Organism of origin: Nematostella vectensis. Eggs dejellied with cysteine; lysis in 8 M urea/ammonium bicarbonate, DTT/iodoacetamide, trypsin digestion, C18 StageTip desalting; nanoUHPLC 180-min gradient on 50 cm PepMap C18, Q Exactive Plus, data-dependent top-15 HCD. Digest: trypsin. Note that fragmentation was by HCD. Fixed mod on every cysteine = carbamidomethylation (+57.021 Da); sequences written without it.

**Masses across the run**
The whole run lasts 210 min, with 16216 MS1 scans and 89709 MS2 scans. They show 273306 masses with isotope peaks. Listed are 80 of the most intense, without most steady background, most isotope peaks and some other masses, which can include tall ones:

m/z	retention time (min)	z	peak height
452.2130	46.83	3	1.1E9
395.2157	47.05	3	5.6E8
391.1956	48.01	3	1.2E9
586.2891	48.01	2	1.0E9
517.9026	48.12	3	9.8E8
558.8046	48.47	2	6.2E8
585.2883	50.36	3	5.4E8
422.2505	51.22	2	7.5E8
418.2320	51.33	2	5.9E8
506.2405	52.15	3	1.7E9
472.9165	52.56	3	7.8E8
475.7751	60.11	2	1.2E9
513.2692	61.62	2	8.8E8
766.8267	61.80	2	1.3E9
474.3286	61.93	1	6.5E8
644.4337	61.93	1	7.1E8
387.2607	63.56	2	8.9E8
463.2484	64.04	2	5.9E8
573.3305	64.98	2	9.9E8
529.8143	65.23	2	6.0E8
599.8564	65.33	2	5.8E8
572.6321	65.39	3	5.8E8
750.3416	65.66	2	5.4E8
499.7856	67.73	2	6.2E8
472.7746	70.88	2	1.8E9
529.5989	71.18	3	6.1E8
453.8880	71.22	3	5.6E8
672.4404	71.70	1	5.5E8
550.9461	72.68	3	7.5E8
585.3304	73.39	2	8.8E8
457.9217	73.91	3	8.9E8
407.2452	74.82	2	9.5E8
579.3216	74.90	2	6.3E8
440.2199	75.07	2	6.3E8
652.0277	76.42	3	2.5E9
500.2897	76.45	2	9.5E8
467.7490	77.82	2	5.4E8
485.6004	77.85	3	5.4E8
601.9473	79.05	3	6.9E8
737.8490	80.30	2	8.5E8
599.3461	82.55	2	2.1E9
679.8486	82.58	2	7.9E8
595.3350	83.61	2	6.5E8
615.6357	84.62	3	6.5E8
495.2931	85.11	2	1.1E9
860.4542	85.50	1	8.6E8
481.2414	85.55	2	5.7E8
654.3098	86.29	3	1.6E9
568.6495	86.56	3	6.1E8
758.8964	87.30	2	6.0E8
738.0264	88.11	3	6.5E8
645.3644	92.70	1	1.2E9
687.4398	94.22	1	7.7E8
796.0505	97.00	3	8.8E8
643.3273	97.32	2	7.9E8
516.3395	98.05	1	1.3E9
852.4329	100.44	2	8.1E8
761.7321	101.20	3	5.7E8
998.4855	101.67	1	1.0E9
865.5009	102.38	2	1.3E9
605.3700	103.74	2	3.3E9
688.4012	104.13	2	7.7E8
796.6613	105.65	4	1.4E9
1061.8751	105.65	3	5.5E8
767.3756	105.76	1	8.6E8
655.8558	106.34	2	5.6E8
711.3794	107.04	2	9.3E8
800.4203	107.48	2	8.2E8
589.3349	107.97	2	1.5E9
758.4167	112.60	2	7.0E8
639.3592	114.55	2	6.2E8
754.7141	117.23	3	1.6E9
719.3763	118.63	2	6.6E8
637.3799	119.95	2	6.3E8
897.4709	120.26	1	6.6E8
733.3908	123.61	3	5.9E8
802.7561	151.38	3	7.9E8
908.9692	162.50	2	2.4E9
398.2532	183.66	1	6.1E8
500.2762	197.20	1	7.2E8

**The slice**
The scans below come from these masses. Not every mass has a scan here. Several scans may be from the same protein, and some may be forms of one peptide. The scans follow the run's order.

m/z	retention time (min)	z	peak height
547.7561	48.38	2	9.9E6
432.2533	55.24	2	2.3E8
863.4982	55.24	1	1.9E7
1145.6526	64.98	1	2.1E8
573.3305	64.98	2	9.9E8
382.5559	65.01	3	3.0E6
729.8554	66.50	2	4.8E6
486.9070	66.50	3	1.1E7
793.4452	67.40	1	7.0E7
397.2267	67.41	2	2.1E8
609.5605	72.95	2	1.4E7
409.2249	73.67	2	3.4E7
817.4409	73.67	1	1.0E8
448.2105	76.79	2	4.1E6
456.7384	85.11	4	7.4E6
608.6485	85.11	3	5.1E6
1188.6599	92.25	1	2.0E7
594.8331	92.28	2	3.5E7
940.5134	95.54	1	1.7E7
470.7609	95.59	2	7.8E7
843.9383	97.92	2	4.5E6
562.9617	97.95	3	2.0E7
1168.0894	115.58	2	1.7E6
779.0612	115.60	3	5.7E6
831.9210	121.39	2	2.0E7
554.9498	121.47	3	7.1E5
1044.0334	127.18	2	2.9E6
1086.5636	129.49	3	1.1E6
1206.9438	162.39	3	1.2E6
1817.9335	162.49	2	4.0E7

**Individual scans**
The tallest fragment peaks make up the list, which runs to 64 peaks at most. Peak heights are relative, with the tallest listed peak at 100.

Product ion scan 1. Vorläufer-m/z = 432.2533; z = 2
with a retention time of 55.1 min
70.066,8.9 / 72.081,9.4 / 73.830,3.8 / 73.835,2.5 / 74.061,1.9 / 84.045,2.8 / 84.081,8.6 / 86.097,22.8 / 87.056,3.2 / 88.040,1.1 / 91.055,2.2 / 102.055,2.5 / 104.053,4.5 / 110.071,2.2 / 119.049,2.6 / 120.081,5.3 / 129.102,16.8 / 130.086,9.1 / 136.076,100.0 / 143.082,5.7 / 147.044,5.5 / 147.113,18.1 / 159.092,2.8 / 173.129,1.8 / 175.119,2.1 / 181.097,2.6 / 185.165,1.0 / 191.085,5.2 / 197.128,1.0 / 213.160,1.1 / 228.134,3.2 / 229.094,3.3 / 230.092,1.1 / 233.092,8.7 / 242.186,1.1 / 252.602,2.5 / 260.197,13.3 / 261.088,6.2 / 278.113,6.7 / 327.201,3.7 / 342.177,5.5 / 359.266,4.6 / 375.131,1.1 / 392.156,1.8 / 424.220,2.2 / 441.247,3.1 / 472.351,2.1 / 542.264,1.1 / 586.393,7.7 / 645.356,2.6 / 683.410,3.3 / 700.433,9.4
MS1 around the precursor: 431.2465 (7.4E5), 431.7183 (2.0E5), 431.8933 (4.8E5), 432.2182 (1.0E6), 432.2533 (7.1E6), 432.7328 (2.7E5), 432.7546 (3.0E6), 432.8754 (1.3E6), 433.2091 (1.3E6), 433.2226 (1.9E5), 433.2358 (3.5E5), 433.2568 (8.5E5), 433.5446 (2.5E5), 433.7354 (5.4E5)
Fragment annotation: 147.113 is y1, 260.197 is y2, 359.266 is y3, 472.351 is y4, 586.393 is y5, 700.433 is y6, 278.113 is b2, 392.156 is b3, 129.102 is y1-H2O, 130.086 is y1-NH3, 242.186 is y2-H2O, 683.410 is y6-NH3, 261.088 is b2-NH3, 375.131 is b3-NH3, 185.165 is int LV-CO, 213.160 is int LV, 228.134 is int NL, 229.094 is int NN, 327.201 is int NLV, 342.177 is int NNL, 441.247 is int NNLV, 72.081 is V immonium, 84.081 is K-NH3 immonium, 86.097 is L/I immonium, 87.056 is N immonium, 136.076 is Y immonium
Proposed peptide: YNNLVLK
Est. probability: 99%
Also possible: none
From: Vitellogenin (NEMVEDRAFT_v1g205229, A7S177)

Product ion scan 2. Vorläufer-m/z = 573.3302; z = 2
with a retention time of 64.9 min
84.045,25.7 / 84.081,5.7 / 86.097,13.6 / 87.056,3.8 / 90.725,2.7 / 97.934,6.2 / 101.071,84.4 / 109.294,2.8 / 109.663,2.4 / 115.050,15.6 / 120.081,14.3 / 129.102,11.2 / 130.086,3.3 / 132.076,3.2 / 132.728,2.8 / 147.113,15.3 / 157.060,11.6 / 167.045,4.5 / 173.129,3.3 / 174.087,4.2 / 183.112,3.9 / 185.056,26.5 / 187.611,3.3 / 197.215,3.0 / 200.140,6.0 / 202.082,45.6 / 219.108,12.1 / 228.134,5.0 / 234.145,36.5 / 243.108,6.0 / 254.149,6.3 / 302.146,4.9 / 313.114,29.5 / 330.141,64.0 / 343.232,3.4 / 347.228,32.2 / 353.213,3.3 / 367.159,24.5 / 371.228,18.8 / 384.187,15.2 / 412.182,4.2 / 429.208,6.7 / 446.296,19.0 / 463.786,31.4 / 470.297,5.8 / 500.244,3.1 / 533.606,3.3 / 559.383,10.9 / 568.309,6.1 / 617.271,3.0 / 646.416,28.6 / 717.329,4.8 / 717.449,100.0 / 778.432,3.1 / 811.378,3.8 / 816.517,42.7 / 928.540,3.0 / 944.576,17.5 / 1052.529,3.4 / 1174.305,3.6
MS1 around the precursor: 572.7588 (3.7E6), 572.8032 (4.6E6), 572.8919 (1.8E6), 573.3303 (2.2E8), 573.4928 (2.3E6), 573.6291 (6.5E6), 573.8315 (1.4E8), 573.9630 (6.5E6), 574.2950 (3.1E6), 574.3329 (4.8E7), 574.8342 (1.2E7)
Fragment annotation: 147.113 is y1, 234.145 is y2, 347.228 is y3, 446.296 is y4, 559.383 is y5, 646.416 is y6, 717.449 is y7, 816.517 is y8, 944.576 is y9, 202.082 is b2, 330.141 is b3, 429.208 is b4, 500.244 is b5, 129.102 is y1-H2O, 130.086 is y1-NH3, 463.786 is y9-H2O^2, 185.056 is b2-NH3, 313.114 is b3-NH3, 412.182 is b4-NH3, 174.087 is a2, 302.146 is a3, 200.140 is int QV-CO, 228.134 is int QV, 243.108 is int NQ, 371.228 is int VASL, 84.045 is Q-NH3 immonium, 84.081 is K-NH3 immonium, 86.097 is L/I immonium, 87.056 is N immonium, 101.071 is Q immonium
Proposed peptide: SNQVASLVISK
Est. probability: 99%
Also possible: none
From: Vitellogenin (NEMVEDRAFT_v1g205229, A7S177)

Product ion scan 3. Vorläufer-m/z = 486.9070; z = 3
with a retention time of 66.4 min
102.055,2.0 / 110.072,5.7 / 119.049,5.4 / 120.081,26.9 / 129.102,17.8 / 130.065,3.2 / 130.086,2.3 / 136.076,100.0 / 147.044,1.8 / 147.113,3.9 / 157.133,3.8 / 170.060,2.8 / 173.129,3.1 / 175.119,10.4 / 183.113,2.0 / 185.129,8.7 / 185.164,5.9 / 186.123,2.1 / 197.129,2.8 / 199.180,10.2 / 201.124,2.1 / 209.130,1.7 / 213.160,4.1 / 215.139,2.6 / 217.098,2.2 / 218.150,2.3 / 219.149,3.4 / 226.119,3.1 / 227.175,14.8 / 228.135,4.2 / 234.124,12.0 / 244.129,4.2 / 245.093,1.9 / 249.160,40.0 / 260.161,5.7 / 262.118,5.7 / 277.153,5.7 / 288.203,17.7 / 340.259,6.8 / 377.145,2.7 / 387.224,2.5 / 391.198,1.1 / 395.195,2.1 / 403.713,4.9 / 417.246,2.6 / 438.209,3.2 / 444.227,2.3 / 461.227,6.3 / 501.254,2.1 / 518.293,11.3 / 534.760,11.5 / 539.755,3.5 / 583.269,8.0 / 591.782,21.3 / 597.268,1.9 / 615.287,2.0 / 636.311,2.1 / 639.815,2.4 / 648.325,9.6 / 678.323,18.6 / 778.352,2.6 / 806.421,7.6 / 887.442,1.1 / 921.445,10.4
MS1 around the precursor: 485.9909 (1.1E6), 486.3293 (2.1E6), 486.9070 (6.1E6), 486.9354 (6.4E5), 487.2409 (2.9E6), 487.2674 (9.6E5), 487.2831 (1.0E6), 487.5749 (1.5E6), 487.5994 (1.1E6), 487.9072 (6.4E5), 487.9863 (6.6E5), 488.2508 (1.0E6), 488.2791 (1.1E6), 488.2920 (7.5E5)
Fragment annotation: 175.119 is y1, 288.203 is y2, 417.246 is y3, 518.293 is y4, 678.323 is y5, 806.421 is y6, 403.713 is y6^2, 921.445 is y7, 461.227 is y7^2, 534.760 is y8^2, 591.782 is y9^2, 648.325 is y10^2, 277.153 is b2, 391.198 is b3, 583.269 is y9-NH3^2, 639.815 is y10-NH3^2, 249.160 is a2, 228.135 is int LN, 234.124 is int NF-CO, 244.129 is int DK, 262.118 is int NF, 377.145 is int NFD, 102.055 is E immonium, 120.081 is F immonium, 136.076 is Y immonium
Proposed peptide: YLNFDKCTELR
Est. probability: 99%
Also possible: none
From: Vitellogenin (NEMVEDRAFT_v1g205229, A7S177)

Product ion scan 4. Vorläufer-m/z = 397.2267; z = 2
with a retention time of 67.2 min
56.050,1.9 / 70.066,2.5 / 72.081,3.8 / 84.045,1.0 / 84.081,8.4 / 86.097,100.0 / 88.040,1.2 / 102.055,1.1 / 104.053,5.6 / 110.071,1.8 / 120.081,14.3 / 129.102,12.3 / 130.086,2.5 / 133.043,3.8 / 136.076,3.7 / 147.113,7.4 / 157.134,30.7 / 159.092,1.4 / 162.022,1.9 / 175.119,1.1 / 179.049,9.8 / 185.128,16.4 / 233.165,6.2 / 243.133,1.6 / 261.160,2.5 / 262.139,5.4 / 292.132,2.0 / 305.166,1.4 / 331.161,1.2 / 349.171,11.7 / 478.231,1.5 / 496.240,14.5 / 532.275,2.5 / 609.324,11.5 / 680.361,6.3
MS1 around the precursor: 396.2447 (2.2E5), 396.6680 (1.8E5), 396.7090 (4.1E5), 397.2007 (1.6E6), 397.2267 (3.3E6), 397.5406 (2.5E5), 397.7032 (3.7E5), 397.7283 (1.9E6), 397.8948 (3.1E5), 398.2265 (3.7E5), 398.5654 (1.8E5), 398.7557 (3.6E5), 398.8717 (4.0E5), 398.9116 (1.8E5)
Fragment annotation: 147.113 is y1, 262.139 is y2, 349.171 is y3, 496.240 is y4, 609.324 is y5, 305.166 is y5^2, 680.361 is y6, 185.128 is b2, 129.102 is y1-H2O, 130.086 is y1-NH3, 331.161 is y3-H2O, 478.231 is y4-H2O, 157.134 is a2, 233.165 is int IF-CO, 261.160 is int IF, 84.081 is K-NH3 immonium, 86.097 is L/I immonium, 88.040 is D immonium, 120.081 is F immonium
Proposed peptide: LAIFSDK
Est. probability: 99%
Also possible: none
From: Vitellogenin (NEMVEDRAFT_v1g205229, A7S177)

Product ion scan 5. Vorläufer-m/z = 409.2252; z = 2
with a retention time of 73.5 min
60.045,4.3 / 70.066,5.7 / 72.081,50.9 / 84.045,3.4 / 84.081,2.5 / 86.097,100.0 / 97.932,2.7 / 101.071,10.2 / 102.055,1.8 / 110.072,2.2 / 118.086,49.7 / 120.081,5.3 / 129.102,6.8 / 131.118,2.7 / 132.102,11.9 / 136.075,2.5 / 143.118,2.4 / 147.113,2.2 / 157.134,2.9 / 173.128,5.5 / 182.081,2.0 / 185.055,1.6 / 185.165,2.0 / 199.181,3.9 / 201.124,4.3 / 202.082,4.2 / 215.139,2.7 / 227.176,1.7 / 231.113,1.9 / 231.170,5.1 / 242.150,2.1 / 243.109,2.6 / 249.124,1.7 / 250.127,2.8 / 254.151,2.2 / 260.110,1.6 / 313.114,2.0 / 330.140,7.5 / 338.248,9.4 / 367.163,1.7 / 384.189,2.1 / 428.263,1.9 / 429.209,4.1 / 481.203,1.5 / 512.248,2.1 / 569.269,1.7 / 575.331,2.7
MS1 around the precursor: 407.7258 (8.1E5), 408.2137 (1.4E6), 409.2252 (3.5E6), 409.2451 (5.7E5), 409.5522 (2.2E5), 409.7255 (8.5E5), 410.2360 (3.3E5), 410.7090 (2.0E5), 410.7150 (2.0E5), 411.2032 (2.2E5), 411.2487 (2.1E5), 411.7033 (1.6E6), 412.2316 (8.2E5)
Against scan 2, the neutral mass is about 328.21 Da lighter. Recurring here: that scan's b2, b3 and b4. Shifted by that mass: that scan's y4 to 118.086 (y1 here), y5 to 231.170 (y2 here).
Fragment annotation: 118.086 is y1, 231.170 is y2, 202.082 is b2, 330.140 is b3, 429.209 is b4, 185.055 is b2-NH3, 313.114 is b3-NH3, 569.269 is b6-H2O, 60.045 is a1, 173.128 is int SL-CO, 201.124 is int SL, 243.109 is int NQ, 72.081 is V immonium, 84.045 is Q-NH3 immonium, 86.097 is L/I immonium, 101.071 is Q immonium
Proposed peptide: SNQVASLV
Est. probability: 95%
Also possible: none
From: Vitellogenin (NEMVEDRAFT_v1g205229, A7S177)

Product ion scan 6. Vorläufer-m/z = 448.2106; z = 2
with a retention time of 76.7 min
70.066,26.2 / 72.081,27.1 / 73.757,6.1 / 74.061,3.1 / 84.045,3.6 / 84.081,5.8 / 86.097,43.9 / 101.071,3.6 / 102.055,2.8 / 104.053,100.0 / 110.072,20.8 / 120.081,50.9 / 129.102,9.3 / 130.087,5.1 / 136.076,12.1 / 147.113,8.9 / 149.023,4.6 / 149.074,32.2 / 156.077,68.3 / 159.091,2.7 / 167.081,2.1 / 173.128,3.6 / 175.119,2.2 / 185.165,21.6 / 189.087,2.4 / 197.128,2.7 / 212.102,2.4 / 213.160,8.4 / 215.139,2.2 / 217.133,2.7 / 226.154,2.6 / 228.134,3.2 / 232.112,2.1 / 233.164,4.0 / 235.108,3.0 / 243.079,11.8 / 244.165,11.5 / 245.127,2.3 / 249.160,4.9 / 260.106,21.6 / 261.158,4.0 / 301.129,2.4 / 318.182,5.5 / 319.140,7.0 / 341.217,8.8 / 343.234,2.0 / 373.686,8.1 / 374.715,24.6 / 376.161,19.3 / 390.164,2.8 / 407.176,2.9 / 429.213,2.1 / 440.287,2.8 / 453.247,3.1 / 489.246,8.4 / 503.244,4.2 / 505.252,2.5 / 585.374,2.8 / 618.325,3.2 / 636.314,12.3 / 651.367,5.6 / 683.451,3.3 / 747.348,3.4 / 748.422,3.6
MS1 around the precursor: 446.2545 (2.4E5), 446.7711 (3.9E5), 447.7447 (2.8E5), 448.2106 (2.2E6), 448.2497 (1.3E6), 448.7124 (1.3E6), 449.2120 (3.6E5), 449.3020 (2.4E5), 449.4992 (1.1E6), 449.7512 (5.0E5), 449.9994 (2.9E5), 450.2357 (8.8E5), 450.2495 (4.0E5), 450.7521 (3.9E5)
Fragment annotation: 156.077 is y1, 319.140 is y2, 376.161 is y3, 489.246 is y4, 245.127 is y4^2, 636.314 is y5, 260.106 is b2, 407.176 is b3, 301.129 is y2-H2O, 747.348 is y6-NH3, 243.079 is b2-NH3, 232.112 is a2, 233.164 is int FL-CO, 261.158 is int FL, 318.182 is int FLG, 84.045 is Q-NH3 immonium, 86.097 is L/I immonium, 101.071 is Q immonium, 104.053 is M immonium, 110.072 is H immonium, 120.081 is F immonium, 136.076 is Y immonium
Proposed peptide: MQFLGYH
Est. probability: 95%
Also possible: none
From: Vitellogenin (NEMVEDRAFT_v1g205229, A7S177)

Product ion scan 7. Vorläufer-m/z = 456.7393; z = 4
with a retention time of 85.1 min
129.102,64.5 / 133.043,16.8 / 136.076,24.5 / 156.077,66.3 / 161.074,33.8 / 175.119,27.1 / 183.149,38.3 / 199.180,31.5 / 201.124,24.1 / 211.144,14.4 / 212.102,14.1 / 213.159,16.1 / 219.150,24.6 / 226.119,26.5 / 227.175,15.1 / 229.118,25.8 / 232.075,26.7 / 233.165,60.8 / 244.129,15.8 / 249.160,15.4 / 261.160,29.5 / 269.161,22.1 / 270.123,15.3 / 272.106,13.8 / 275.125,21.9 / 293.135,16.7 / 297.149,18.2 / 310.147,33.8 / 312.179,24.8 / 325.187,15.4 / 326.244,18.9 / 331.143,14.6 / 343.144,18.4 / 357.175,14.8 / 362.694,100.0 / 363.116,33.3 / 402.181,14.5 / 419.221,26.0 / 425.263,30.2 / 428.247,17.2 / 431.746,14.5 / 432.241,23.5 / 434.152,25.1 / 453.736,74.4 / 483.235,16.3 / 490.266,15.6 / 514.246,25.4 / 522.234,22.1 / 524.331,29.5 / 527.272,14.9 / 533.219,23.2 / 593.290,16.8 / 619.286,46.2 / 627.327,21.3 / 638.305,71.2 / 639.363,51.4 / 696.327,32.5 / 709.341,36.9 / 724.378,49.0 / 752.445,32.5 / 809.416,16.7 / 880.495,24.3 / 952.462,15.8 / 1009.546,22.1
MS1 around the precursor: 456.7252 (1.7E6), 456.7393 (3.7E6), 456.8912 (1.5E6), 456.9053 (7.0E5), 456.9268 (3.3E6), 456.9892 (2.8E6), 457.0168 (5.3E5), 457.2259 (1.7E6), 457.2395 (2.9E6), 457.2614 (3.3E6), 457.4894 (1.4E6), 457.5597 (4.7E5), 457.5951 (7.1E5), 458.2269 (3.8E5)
Fragment annotation: 156.077 is y1, 293.135 is y2, 638.305 is y5, 709.341 is y6, 419.221 is y7^2, 952.462 is y8, 363.116 is b3, 434.152 is b4, 533.219 is b5, 275.125 is y2-H2O, 133.043 is C(cam) immonium
Proposed peptide: MACAVLLLDKAPTFHH
Est. probability: 99%
Also possible: none
From: Vitellogenin (NEMVEDRAFT_v1g205229, A7S177)

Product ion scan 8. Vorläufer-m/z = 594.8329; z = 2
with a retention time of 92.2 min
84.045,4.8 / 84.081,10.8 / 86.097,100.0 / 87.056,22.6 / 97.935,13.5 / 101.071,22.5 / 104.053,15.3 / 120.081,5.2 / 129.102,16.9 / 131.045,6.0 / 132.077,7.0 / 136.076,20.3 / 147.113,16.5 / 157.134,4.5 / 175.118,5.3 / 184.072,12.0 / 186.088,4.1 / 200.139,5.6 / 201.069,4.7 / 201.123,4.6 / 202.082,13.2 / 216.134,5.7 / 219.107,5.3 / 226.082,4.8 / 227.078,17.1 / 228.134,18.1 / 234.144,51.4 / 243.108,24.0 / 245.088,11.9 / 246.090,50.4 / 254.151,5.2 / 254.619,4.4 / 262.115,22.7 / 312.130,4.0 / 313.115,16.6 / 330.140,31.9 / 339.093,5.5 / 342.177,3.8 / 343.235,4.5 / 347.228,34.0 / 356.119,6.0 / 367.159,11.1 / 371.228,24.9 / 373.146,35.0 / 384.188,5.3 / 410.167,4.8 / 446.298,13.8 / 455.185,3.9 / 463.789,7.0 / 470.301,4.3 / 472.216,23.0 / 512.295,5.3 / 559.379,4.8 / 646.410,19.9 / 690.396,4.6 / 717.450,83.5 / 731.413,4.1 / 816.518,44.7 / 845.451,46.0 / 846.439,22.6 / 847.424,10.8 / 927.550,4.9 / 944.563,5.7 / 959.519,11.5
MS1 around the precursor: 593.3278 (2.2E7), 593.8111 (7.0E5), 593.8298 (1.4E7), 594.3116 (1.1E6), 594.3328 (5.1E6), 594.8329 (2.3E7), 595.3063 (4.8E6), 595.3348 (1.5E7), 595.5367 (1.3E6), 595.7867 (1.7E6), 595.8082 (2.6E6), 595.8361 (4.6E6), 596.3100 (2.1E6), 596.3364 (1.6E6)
Against scan 2, this peptide measures about 43.01 Da heavier. Shared peaks include scan 2's y1, y2, y3, y4, y5, y6, y7 and y8. Moved by the same mass: scan 2's b2 to 245.088, b3 to 373.146, b4 to 472.216.
Fragment annotation: 147.113 is y1, 234.144 is y2, 347.228 is y3, 446.298 is y4, 559.379 is y5, 646.410 is y6, 717.450 is y7, 816.518 is y8, 131.045 is b1, 245.088 is b2, 373.146 is b3, 472.216 is b4, 129.102 is y1-H2O, 216.134 is y2-H2O, 927.550 is y9-NH3, 463.789 is y9-H2O^2, 227.078 is b2-H2O, 356.119 is b3-NH3, 455.185 is b4-NH3, 200.139 is int QV-CO, 201.123 is int SL, 228.134 is int QV, 243.108 is int NQ, 342.177 is int NQV, 371.228 is int VASL, 84.045 is Q-NH3 immonium, 84.081 is K-NH3 immonium, 86.097 is L/I immonium, 87.056 is N immonium, 101.071 is Q immonium
Proposed peptide: (carb)-SNQVASLVISK
Est. probability: 90%
Also possible: none
From: Vitellogenin (NEMVEDRAFT_v1g205229, A7S177)

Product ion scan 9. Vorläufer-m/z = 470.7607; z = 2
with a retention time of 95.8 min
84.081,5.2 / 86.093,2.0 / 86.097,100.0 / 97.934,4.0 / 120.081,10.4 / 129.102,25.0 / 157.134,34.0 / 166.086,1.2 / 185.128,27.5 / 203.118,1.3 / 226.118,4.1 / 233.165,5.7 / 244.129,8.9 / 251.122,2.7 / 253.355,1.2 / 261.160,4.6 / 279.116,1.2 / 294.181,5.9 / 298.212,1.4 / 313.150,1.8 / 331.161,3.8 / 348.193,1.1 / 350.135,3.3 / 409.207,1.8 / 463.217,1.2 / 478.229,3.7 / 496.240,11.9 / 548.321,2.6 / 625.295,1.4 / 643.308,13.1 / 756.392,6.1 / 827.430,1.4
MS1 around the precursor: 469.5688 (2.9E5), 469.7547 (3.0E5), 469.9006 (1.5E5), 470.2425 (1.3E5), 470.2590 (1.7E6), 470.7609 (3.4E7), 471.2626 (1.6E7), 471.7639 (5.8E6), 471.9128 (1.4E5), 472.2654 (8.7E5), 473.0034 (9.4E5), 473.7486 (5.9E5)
Relative to scan 4, the neutral mass is about 147.07 Da heavier. The peaks in common include that scan's b2. Shifted by that mass: that scan's y1 to 294.181 (y2 here), y2 to 409.207 (y3 here), y3 to 496.240 (y4 here), y4 to 643.308 (y5 here), y5 to 756.392 (y6 here).
Fragment annotation: 166.086 is y1, 294.181 is y2, 409.207 is y3, 496.240 is y4, 643.308 is y5, 756.392 is y6, 827.430 is y7, 185.128 is b2, 298.212 is b3, 478.229 is y4-H2O, 625.295 is y5-H2O, 313.150 is y5-H2O^2, 157.134 is a2, 233.165 is int IF-CO, 244.129 is int DK, 261.160 is int IF, 331.161 is int SDK, 348.193 is int IFS, 350.135 is int FSD, 463.217 is int IFSD, 84.081 is K-NH3 immonium, 86.097 is L/I immonium, 120.081 is F immonium
Proposed peptide: LAIFSDKF
Est. probability: 99%
Also possible: none
From: Vitellogenin (NEMVEDRAFT_v1g205229, A7S177)

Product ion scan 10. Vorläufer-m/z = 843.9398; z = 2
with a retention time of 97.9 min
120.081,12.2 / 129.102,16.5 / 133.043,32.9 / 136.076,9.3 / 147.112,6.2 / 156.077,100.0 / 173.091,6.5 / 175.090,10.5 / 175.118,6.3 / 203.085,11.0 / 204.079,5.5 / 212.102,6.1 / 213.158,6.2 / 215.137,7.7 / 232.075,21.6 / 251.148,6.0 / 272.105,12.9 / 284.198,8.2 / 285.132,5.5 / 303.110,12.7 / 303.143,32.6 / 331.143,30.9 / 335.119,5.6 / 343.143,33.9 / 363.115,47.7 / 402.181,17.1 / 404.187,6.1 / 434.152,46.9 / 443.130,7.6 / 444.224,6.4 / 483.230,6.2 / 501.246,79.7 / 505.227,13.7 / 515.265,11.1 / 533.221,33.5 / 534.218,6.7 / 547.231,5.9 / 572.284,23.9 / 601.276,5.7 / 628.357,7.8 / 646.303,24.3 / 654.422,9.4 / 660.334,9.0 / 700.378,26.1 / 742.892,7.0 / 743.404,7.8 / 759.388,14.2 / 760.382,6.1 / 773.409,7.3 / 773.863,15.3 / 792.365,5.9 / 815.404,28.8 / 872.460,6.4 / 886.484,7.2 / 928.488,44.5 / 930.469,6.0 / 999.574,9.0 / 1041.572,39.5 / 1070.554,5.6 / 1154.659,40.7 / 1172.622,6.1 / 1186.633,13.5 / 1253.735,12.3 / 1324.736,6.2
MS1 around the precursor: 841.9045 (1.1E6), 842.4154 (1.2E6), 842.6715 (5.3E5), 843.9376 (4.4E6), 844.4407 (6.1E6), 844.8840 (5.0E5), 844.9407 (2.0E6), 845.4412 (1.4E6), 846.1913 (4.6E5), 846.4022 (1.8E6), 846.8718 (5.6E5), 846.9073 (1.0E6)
Compared with scan 7, this peptide measures about 137.06 Da lighter. The peaks in common include that scan's b3, b4, b5 and y1. Shifted by that mass: that scan's y5 to 501.246 (y4 here), y6 to 572.284 (y5 here), y8 to 815.404 (y7 here).
Fragment annotation: 156.077 is y1, 303.143 is y2, 501.246 is y4, 572.284 is y5, 700.378 is y6, 815.404 is y7, 928.488 is y8, 1041.572 is y9, 1154.659 is y10, 1253.735 is y11, 742.892 is y13^2, 203.085 is b2, 363.115 is b3, 434.152 is b4, 533.221 is b5, 646.303 is b6, 759.388 is b7, 1186.633 is b11, 285.132 is y2-H2O, 483.230 is y4-H2O, 175.090 is a2, 335.119 is a3, 505.227 is a5, 204.079 is int AC-CO, 213.158 is int VL, 232.075 is int AC, 284.198 is int AVL, 303.110 is int ACA, 331.143 is int CAV, 402.181 is int ACAV, 444.224 is int CAVL, 120.081 is F immonium, 133.043 is C(cam) immonium
Proposed peptide: MACAVLLLDKAPTFH
Est. probability: 99%
Also possible: none
From: Vitellogenin (NEMVEDRAFT_v1g205229, A7S177)

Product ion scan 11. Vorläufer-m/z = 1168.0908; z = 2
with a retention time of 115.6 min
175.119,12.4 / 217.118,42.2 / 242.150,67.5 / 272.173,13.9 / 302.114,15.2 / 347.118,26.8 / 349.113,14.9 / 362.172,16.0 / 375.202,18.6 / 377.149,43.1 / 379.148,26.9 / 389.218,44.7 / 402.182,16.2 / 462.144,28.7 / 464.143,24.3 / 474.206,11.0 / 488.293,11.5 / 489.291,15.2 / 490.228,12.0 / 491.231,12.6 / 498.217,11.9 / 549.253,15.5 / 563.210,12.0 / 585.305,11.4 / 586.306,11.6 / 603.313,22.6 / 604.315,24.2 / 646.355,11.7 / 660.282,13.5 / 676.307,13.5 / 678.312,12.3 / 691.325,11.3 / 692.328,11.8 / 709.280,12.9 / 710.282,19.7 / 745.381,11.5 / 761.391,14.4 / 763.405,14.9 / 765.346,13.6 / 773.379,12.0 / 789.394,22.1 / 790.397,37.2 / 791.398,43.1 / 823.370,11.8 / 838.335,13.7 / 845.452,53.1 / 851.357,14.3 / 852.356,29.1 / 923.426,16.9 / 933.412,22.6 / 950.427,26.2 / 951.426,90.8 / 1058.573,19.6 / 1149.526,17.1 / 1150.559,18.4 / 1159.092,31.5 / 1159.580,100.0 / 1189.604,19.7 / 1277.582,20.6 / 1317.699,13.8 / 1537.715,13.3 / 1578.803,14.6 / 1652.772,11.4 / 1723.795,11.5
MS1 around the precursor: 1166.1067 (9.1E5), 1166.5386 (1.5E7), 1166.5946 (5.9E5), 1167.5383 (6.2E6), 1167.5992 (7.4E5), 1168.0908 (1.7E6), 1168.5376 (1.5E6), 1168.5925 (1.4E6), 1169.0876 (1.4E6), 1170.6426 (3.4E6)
Fragment annotation: 175.119 is y1, 272.173 is y2, 845.452 is y7, 1058.573 is y9, 1189.604 is y10, 1317.699 is y11, 1578.803 is y13, 586.306 is y10-H2O^2, 498.217 is b5-NH3, 1159.092 is prec-H2O^2, 1159.580 is prec-NH3^2
Proposed peptide: QTGLDLEFNKMNVPESFLPR
Est. probability: 90%
Also possible: none
From: Vitellogenin (NEMVEDRAFT_v1g205229, A7S177)

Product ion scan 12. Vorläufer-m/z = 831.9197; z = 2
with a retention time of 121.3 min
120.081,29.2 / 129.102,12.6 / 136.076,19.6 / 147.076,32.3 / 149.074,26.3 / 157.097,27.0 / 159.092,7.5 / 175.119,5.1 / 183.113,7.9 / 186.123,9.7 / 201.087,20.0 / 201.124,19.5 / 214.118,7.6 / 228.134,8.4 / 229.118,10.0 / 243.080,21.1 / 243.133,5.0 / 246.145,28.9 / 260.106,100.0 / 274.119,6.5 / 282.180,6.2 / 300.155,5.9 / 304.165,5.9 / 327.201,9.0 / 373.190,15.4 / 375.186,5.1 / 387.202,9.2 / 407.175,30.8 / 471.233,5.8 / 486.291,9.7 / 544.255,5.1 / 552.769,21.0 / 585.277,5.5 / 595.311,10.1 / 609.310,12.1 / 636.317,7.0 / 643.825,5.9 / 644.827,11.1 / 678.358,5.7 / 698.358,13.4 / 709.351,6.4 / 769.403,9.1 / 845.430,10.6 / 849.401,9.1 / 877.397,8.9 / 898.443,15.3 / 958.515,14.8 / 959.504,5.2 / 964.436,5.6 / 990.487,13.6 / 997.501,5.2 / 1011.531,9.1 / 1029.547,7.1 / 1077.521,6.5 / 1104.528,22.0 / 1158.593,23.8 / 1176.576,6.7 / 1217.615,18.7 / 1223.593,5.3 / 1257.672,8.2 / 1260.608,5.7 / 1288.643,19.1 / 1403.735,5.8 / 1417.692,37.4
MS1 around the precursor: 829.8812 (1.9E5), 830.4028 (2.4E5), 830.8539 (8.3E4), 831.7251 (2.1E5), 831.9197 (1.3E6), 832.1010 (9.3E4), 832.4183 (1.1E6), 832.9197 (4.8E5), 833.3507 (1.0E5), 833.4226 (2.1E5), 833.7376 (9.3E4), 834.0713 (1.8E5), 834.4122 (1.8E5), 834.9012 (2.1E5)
Compared with scan 6, this peptide measures about 767.42 Da heavier. Recurring here: that scan's b2 and b3. Moved by the same mass: that scan's y5 to 1403.735 (y13 here).
Fragment annotation: 147.076 is y2, 246.145 is y3, 375.186 is y4, 1403.735 is y13, 260.106 is b2, 407.175 is b3, 877.397 is b7, 990.487 is b8, 1104.528 is b9, 552.769 is b9^2, 1217.615 is b10, 609.310 is b10^2, 1288.643 is b11, 644.827 is b11^2, 1417.692 is b12, 709.351 is b12^2, 228.134 is y3-H2O, 769.403 is y8-NH3, 243.080 is b2-NH3, 544.255 is b9-NH3^2, 636.317 is b11-NH3^2, 129.102 is int VG-CO, 157.097 is int VG, 201.087 is int AE, 201.124 is int EV-CO, 229.118 is int EV, 300.155 is int AEV, 471.233 is int LGYH, 120.081 is F immonium, 136.076 is Y immonium
Proposed peptide: MQFLGYHLNIAEVGA
Est. probability: 99%
Also possible: none
From: Vitellogenin (NEMVEDRAFT_v1g205229, A7S177)

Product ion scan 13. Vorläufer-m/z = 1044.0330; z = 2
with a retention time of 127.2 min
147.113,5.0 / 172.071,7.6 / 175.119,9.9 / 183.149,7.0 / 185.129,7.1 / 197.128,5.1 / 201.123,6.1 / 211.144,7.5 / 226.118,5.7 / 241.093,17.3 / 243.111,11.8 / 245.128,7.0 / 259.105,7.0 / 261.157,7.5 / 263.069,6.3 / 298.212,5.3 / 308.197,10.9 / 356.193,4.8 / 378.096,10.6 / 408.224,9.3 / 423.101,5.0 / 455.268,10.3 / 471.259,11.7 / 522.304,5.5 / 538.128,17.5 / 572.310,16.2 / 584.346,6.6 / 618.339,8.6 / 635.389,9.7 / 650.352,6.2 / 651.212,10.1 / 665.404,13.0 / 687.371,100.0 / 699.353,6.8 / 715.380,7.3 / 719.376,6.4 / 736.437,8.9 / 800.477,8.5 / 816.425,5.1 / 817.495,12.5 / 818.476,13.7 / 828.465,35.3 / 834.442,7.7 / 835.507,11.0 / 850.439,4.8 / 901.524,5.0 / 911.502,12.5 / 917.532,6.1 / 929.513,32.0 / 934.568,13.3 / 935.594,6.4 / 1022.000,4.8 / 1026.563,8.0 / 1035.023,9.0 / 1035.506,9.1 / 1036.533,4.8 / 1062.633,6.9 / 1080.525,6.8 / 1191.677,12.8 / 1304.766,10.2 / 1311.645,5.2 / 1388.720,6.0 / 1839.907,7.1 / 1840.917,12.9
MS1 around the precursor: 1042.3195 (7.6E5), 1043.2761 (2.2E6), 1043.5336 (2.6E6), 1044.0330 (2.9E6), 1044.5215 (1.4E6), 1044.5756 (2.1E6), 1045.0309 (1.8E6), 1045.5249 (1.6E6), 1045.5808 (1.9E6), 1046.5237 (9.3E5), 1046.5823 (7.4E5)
Fragment annotation: 147.113 is y1, 261.157 is y2, 408.224 is y3, 650.352 is y5, 1036.533 is y9, 185.129 is b2, 298.212 is b3
Proposed peptide: LAIFSDKFQ(deam)TGLDLEFNK
Est. probability: 35%
Also possible: LAIFSDKFQTGLDLEFNK via the M+1 peak (confidence 25%)
From: Vitellogenin (NEMVEDRAFT_v1g205229, A7S177), if the peptide is right

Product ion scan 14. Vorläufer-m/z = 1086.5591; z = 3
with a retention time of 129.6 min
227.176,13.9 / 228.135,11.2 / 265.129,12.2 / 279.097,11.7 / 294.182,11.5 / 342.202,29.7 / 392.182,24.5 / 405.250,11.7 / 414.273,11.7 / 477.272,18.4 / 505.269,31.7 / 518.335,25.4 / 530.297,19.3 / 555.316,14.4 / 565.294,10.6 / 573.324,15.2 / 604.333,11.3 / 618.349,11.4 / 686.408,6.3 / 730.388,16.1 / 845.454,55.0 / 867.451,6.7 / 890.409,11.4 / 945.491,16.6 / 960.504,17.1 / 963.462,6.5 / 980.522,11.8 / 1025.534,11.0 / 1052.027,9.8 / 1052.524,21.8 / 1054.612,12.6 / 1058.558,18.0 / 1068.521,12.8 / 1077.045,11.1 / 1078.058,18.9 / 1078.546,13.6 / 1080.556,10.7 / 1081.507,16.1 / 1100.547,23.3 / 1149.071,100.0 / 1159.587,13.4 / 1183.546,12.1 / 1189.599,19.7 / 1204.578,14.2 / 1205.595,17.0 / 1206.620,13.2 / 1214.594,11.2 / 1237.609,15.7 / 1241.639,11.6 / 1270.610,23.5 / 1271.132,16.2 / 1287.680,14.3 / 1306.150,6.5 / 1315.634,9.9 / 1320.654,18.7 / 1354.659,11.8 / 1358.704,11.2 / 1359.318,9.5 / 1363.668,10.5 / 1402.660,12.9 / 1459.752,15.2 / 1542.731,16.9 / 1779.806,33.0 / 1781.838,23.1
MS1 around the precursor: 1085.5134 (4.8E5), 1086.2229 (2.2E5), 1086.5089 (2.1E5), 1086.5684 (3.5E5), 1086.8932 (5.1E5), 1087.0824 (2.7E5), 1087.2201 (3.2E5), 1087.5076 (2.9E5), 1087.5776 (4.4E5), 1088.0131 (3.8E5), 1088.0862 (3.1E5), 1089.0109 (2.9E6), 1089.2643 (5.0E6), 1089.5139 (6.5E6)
Fragment annotation: 845.454 is y7, 1058.558 is y9, 1189.599 is y10, 1306.150 is y22^2, 1100.547 is b19^2, 1363.668 is b24^2, 730.388 is y6-H2O, 1159.587 is y20-H2O^2, 1149.071 is b20-NH3^2, 1354.659 is b24-H2O^2, 1080.556 is prec-H2O^3, 342.202 is int LDL
Proposed peptide: LAIFSDKFQTGLDLEFN(deam)KMNVPESFLPR
Est. probability: 30%
Also possible: LAIFSDKFQ(deam)TGLDLEFNKMNVPESFLPR (confidence 20%)
From: Vitellogenin (NEMVEDRAFT_v1g205229, A7S177), if the peptide is right

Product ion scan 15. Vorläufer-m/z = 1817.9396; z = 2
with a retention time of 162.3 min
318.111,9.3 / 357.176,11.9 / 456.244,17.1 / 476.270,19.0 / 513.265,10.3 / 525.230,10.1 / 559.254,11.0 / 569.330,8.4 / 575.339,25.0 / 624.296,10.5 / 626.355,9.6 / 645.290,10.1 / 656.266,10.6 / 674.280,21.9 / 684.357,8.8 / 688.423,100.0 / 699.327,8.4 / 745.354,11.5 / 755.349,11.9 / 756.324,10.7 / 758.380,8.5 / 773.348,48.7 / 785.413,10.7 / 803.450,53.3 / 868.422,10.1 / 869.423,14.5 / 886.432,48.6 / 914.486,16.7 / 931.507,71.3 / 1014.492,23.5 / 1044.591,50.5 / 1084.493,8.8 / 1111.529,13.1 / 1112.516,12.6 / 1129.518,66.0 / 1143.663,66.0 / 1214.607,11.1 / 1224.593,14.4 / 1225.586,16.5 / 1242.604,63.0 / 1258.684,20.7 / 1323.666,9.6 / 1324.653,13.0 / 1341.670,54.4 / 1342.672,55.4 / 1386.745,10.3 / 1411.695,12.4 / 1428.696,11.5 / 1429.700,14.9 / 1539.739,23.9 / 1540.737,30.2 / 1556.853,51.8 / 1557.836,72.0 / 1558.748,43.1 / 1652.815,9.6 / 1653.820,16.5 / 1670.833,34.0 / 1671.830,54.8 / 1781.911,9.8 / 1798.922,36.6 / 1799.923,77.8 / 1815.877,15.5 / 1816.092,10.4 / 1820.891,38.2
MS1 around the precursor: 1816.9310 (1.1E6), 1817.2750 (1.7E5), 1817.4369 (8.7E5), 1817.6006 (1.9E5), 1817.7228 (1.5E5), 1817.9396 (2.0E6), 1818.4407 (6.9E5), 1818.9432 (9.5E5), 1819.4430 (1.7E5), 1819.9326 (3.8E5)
Fragment annotation: 476.270 is y4, 575.339 is y5, 688.423 is y6, 803.450 is y7, 931.507 is y8, 1044.591 is y9, 1143.663 is y10, 1258.684 is y11, 1386.745 is y12, 1556.853 is y14, 914.486 is y8-NH3, 1342.672 is b24-H2O^2, 318.111 is int MEG, 357.176 is int LQD, 456.244 is int LQDV
Proposed peptide: M(ox)QFLGYHLNIAEVGARMEGLQDVIQDIVSEIK via the M+2 peak
Est. probability: 80%
Also possible: MQFLGYHLNIAEVGARM(ox)EGLQDVIQDIVSEIK via the M+2 peak (confidence 5%)
From: Vitellogenin (NEMVEDRAFT_v1g205229, A7S177)

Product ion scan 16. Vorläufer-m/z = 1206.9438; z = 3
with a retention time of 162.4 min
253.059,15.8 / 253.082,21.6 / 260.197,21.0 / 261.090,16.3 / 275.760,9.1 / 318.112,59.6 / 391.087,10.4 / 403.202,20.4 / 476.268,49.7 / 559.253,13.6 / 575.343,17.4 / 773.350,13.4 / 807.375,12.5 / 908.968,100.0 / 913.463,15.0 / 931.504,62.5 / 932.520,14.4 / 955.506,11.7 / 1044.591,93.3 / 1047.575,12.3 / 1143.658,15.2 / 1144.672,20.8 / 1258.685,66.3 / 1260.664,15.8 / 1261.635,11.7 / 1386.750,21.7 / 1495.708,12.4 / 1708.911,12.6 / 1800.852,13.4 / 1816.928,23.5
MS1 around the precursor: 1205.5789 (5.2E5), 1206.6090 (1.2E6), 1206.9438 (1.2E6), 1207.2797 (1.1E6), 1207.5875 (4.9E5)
Fragment annotation: 260.197 is y2, 476.268 is y4, 575.343 is y5, 931.504 is y8, 1044.591 is y9, 1143.658 is y10, 1258.685 is y11, 1386.750 is y12, 1816.928 is y16, 908.968 is y16^2, 261.090 is b2, 318.112 is int MEG
Proposed peptide: MQ(deam)FLGYHLNIAEVGARMEGLQDVIQDIVSEIK via the M+1 peak
Est. probability: 80%
Also possible: MQFLGYHLN(deam)IAEVGARMEGLQDVIQDIVSEIK via the M+1 peak (confidence 5%)
From: Vitellogenin (NEMVEDRAFT_v1g205229, A7S177)

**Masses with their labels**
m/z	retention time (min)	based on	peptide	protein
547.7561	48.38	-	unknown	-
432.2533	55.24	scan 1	YNNLVLK	Vitellogenin (A7S177)
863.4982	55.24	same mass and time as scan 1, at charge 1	YNNLVLK	Vitellogenin (A7S177)
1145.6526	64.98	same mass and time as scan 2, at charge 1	SNQVASLVISK	Vitellogenin (A7S177)
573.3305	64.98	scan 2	SNQVASLVISK	Vitellogenin (A7S177)
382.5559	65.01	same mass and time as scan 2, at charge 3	SNQVASLVISK	Vitellogenin (A7S177)
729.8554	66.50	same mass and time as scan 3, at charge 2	YLNFDKCTELR	Vitellogenin (A7S177)
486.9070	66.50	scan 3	YLNFDKCTELR	Vitellogenin (A7S177)
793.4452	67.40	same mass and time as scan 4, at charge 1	LAIFSDK	Vitellogenin (A7S177)
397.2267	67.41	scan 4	LAIFSDK	Vitellogenin (A7S177)
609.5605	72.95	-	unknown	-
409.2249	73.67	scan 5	SNQVASLV	Vitellogenin (A7S177)
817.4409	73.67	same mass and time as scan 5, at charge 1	SNQVASLV	Vitellogenin (A7S177)
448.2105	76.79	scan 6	MQFLGYH	Vitellogenin (A7S177)
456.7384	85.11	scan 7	MACAVLLLDKAPTFHH	Vitellogenin (A7S177)
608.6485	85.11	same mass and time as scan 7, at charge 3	MACAVLLLDKAPTFHH	Vitellogenin (A7S177)
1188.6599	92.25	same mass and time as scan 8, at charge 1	(carb)-SNQVASLVISK	Vitellogenin (A7S177)
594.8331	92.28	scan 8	(carb)-SNQVASLVISK	Vitellogenin (A7S177)
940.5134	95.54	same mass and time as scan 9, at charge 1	LAIFSDKF	Vitellogenin (A7S177)
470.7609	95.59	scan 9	LAIFSDKF	Vitellogenin (A7S177)
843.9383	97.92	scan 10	MACAVLLLDKAPTFH	Vitellogenin (A7S177)
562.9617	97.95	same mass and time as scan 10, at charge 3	MACAVLLLDKAPTFH	Vitellogenin (A7S177)
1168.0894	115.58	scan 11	QTGLDLEFNKMNVPESFLPR	Vitellogenin (A7S177)
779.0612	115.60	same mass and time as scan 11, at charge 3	QTGLDLEFNKMNVPESFLPR	Vitellogenin (A7S177)
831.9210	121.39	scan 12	MQFLGYHLNIAEVGA	Vitellogenin (A7S177)
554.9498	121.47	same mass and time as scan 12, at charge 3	MQFLGYHLNIAEVGA	Vitellogenin (A7S177)
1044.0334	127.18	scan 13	LAIFSDKFQ(deam)TGLDLEFNK (only a guess)	Vitellogenin (A7S177), if the peptide is right
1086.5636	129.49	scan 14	LAIFSDKFQTGLDLEFN(deam)KMNVPESFLPR (only a guess)	Vitellogenin (A7S177), if the peptide is right
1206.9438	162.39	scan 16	MQ(deam)FLGYHLNIAEVGARMEGLQDVIQDIVSEIK via the M+1 peak (uncertain)	Vitellogenin (A7S177)
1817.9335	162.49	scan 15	M(ox)QFLGYHLNIAEVGARMEGLQDVIQDIVSEIK via the M+2 peak (site uncertain)	Vitellogenin (A7S177)

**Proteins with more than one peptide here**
- Scans 1, 2, 3, 4, 5, 6, 7, 8, 9, 10, 11, 12, 15 and 16: 12 peptides of Vitellogenin (NEMVEDRAFT_v1g205229, A7S177). These scans cover residues 585-595, 632-647, 666-676, 683-689, 717-744 and 752-783 of its 1488 residues. Scans 13 and 14 may belong here too.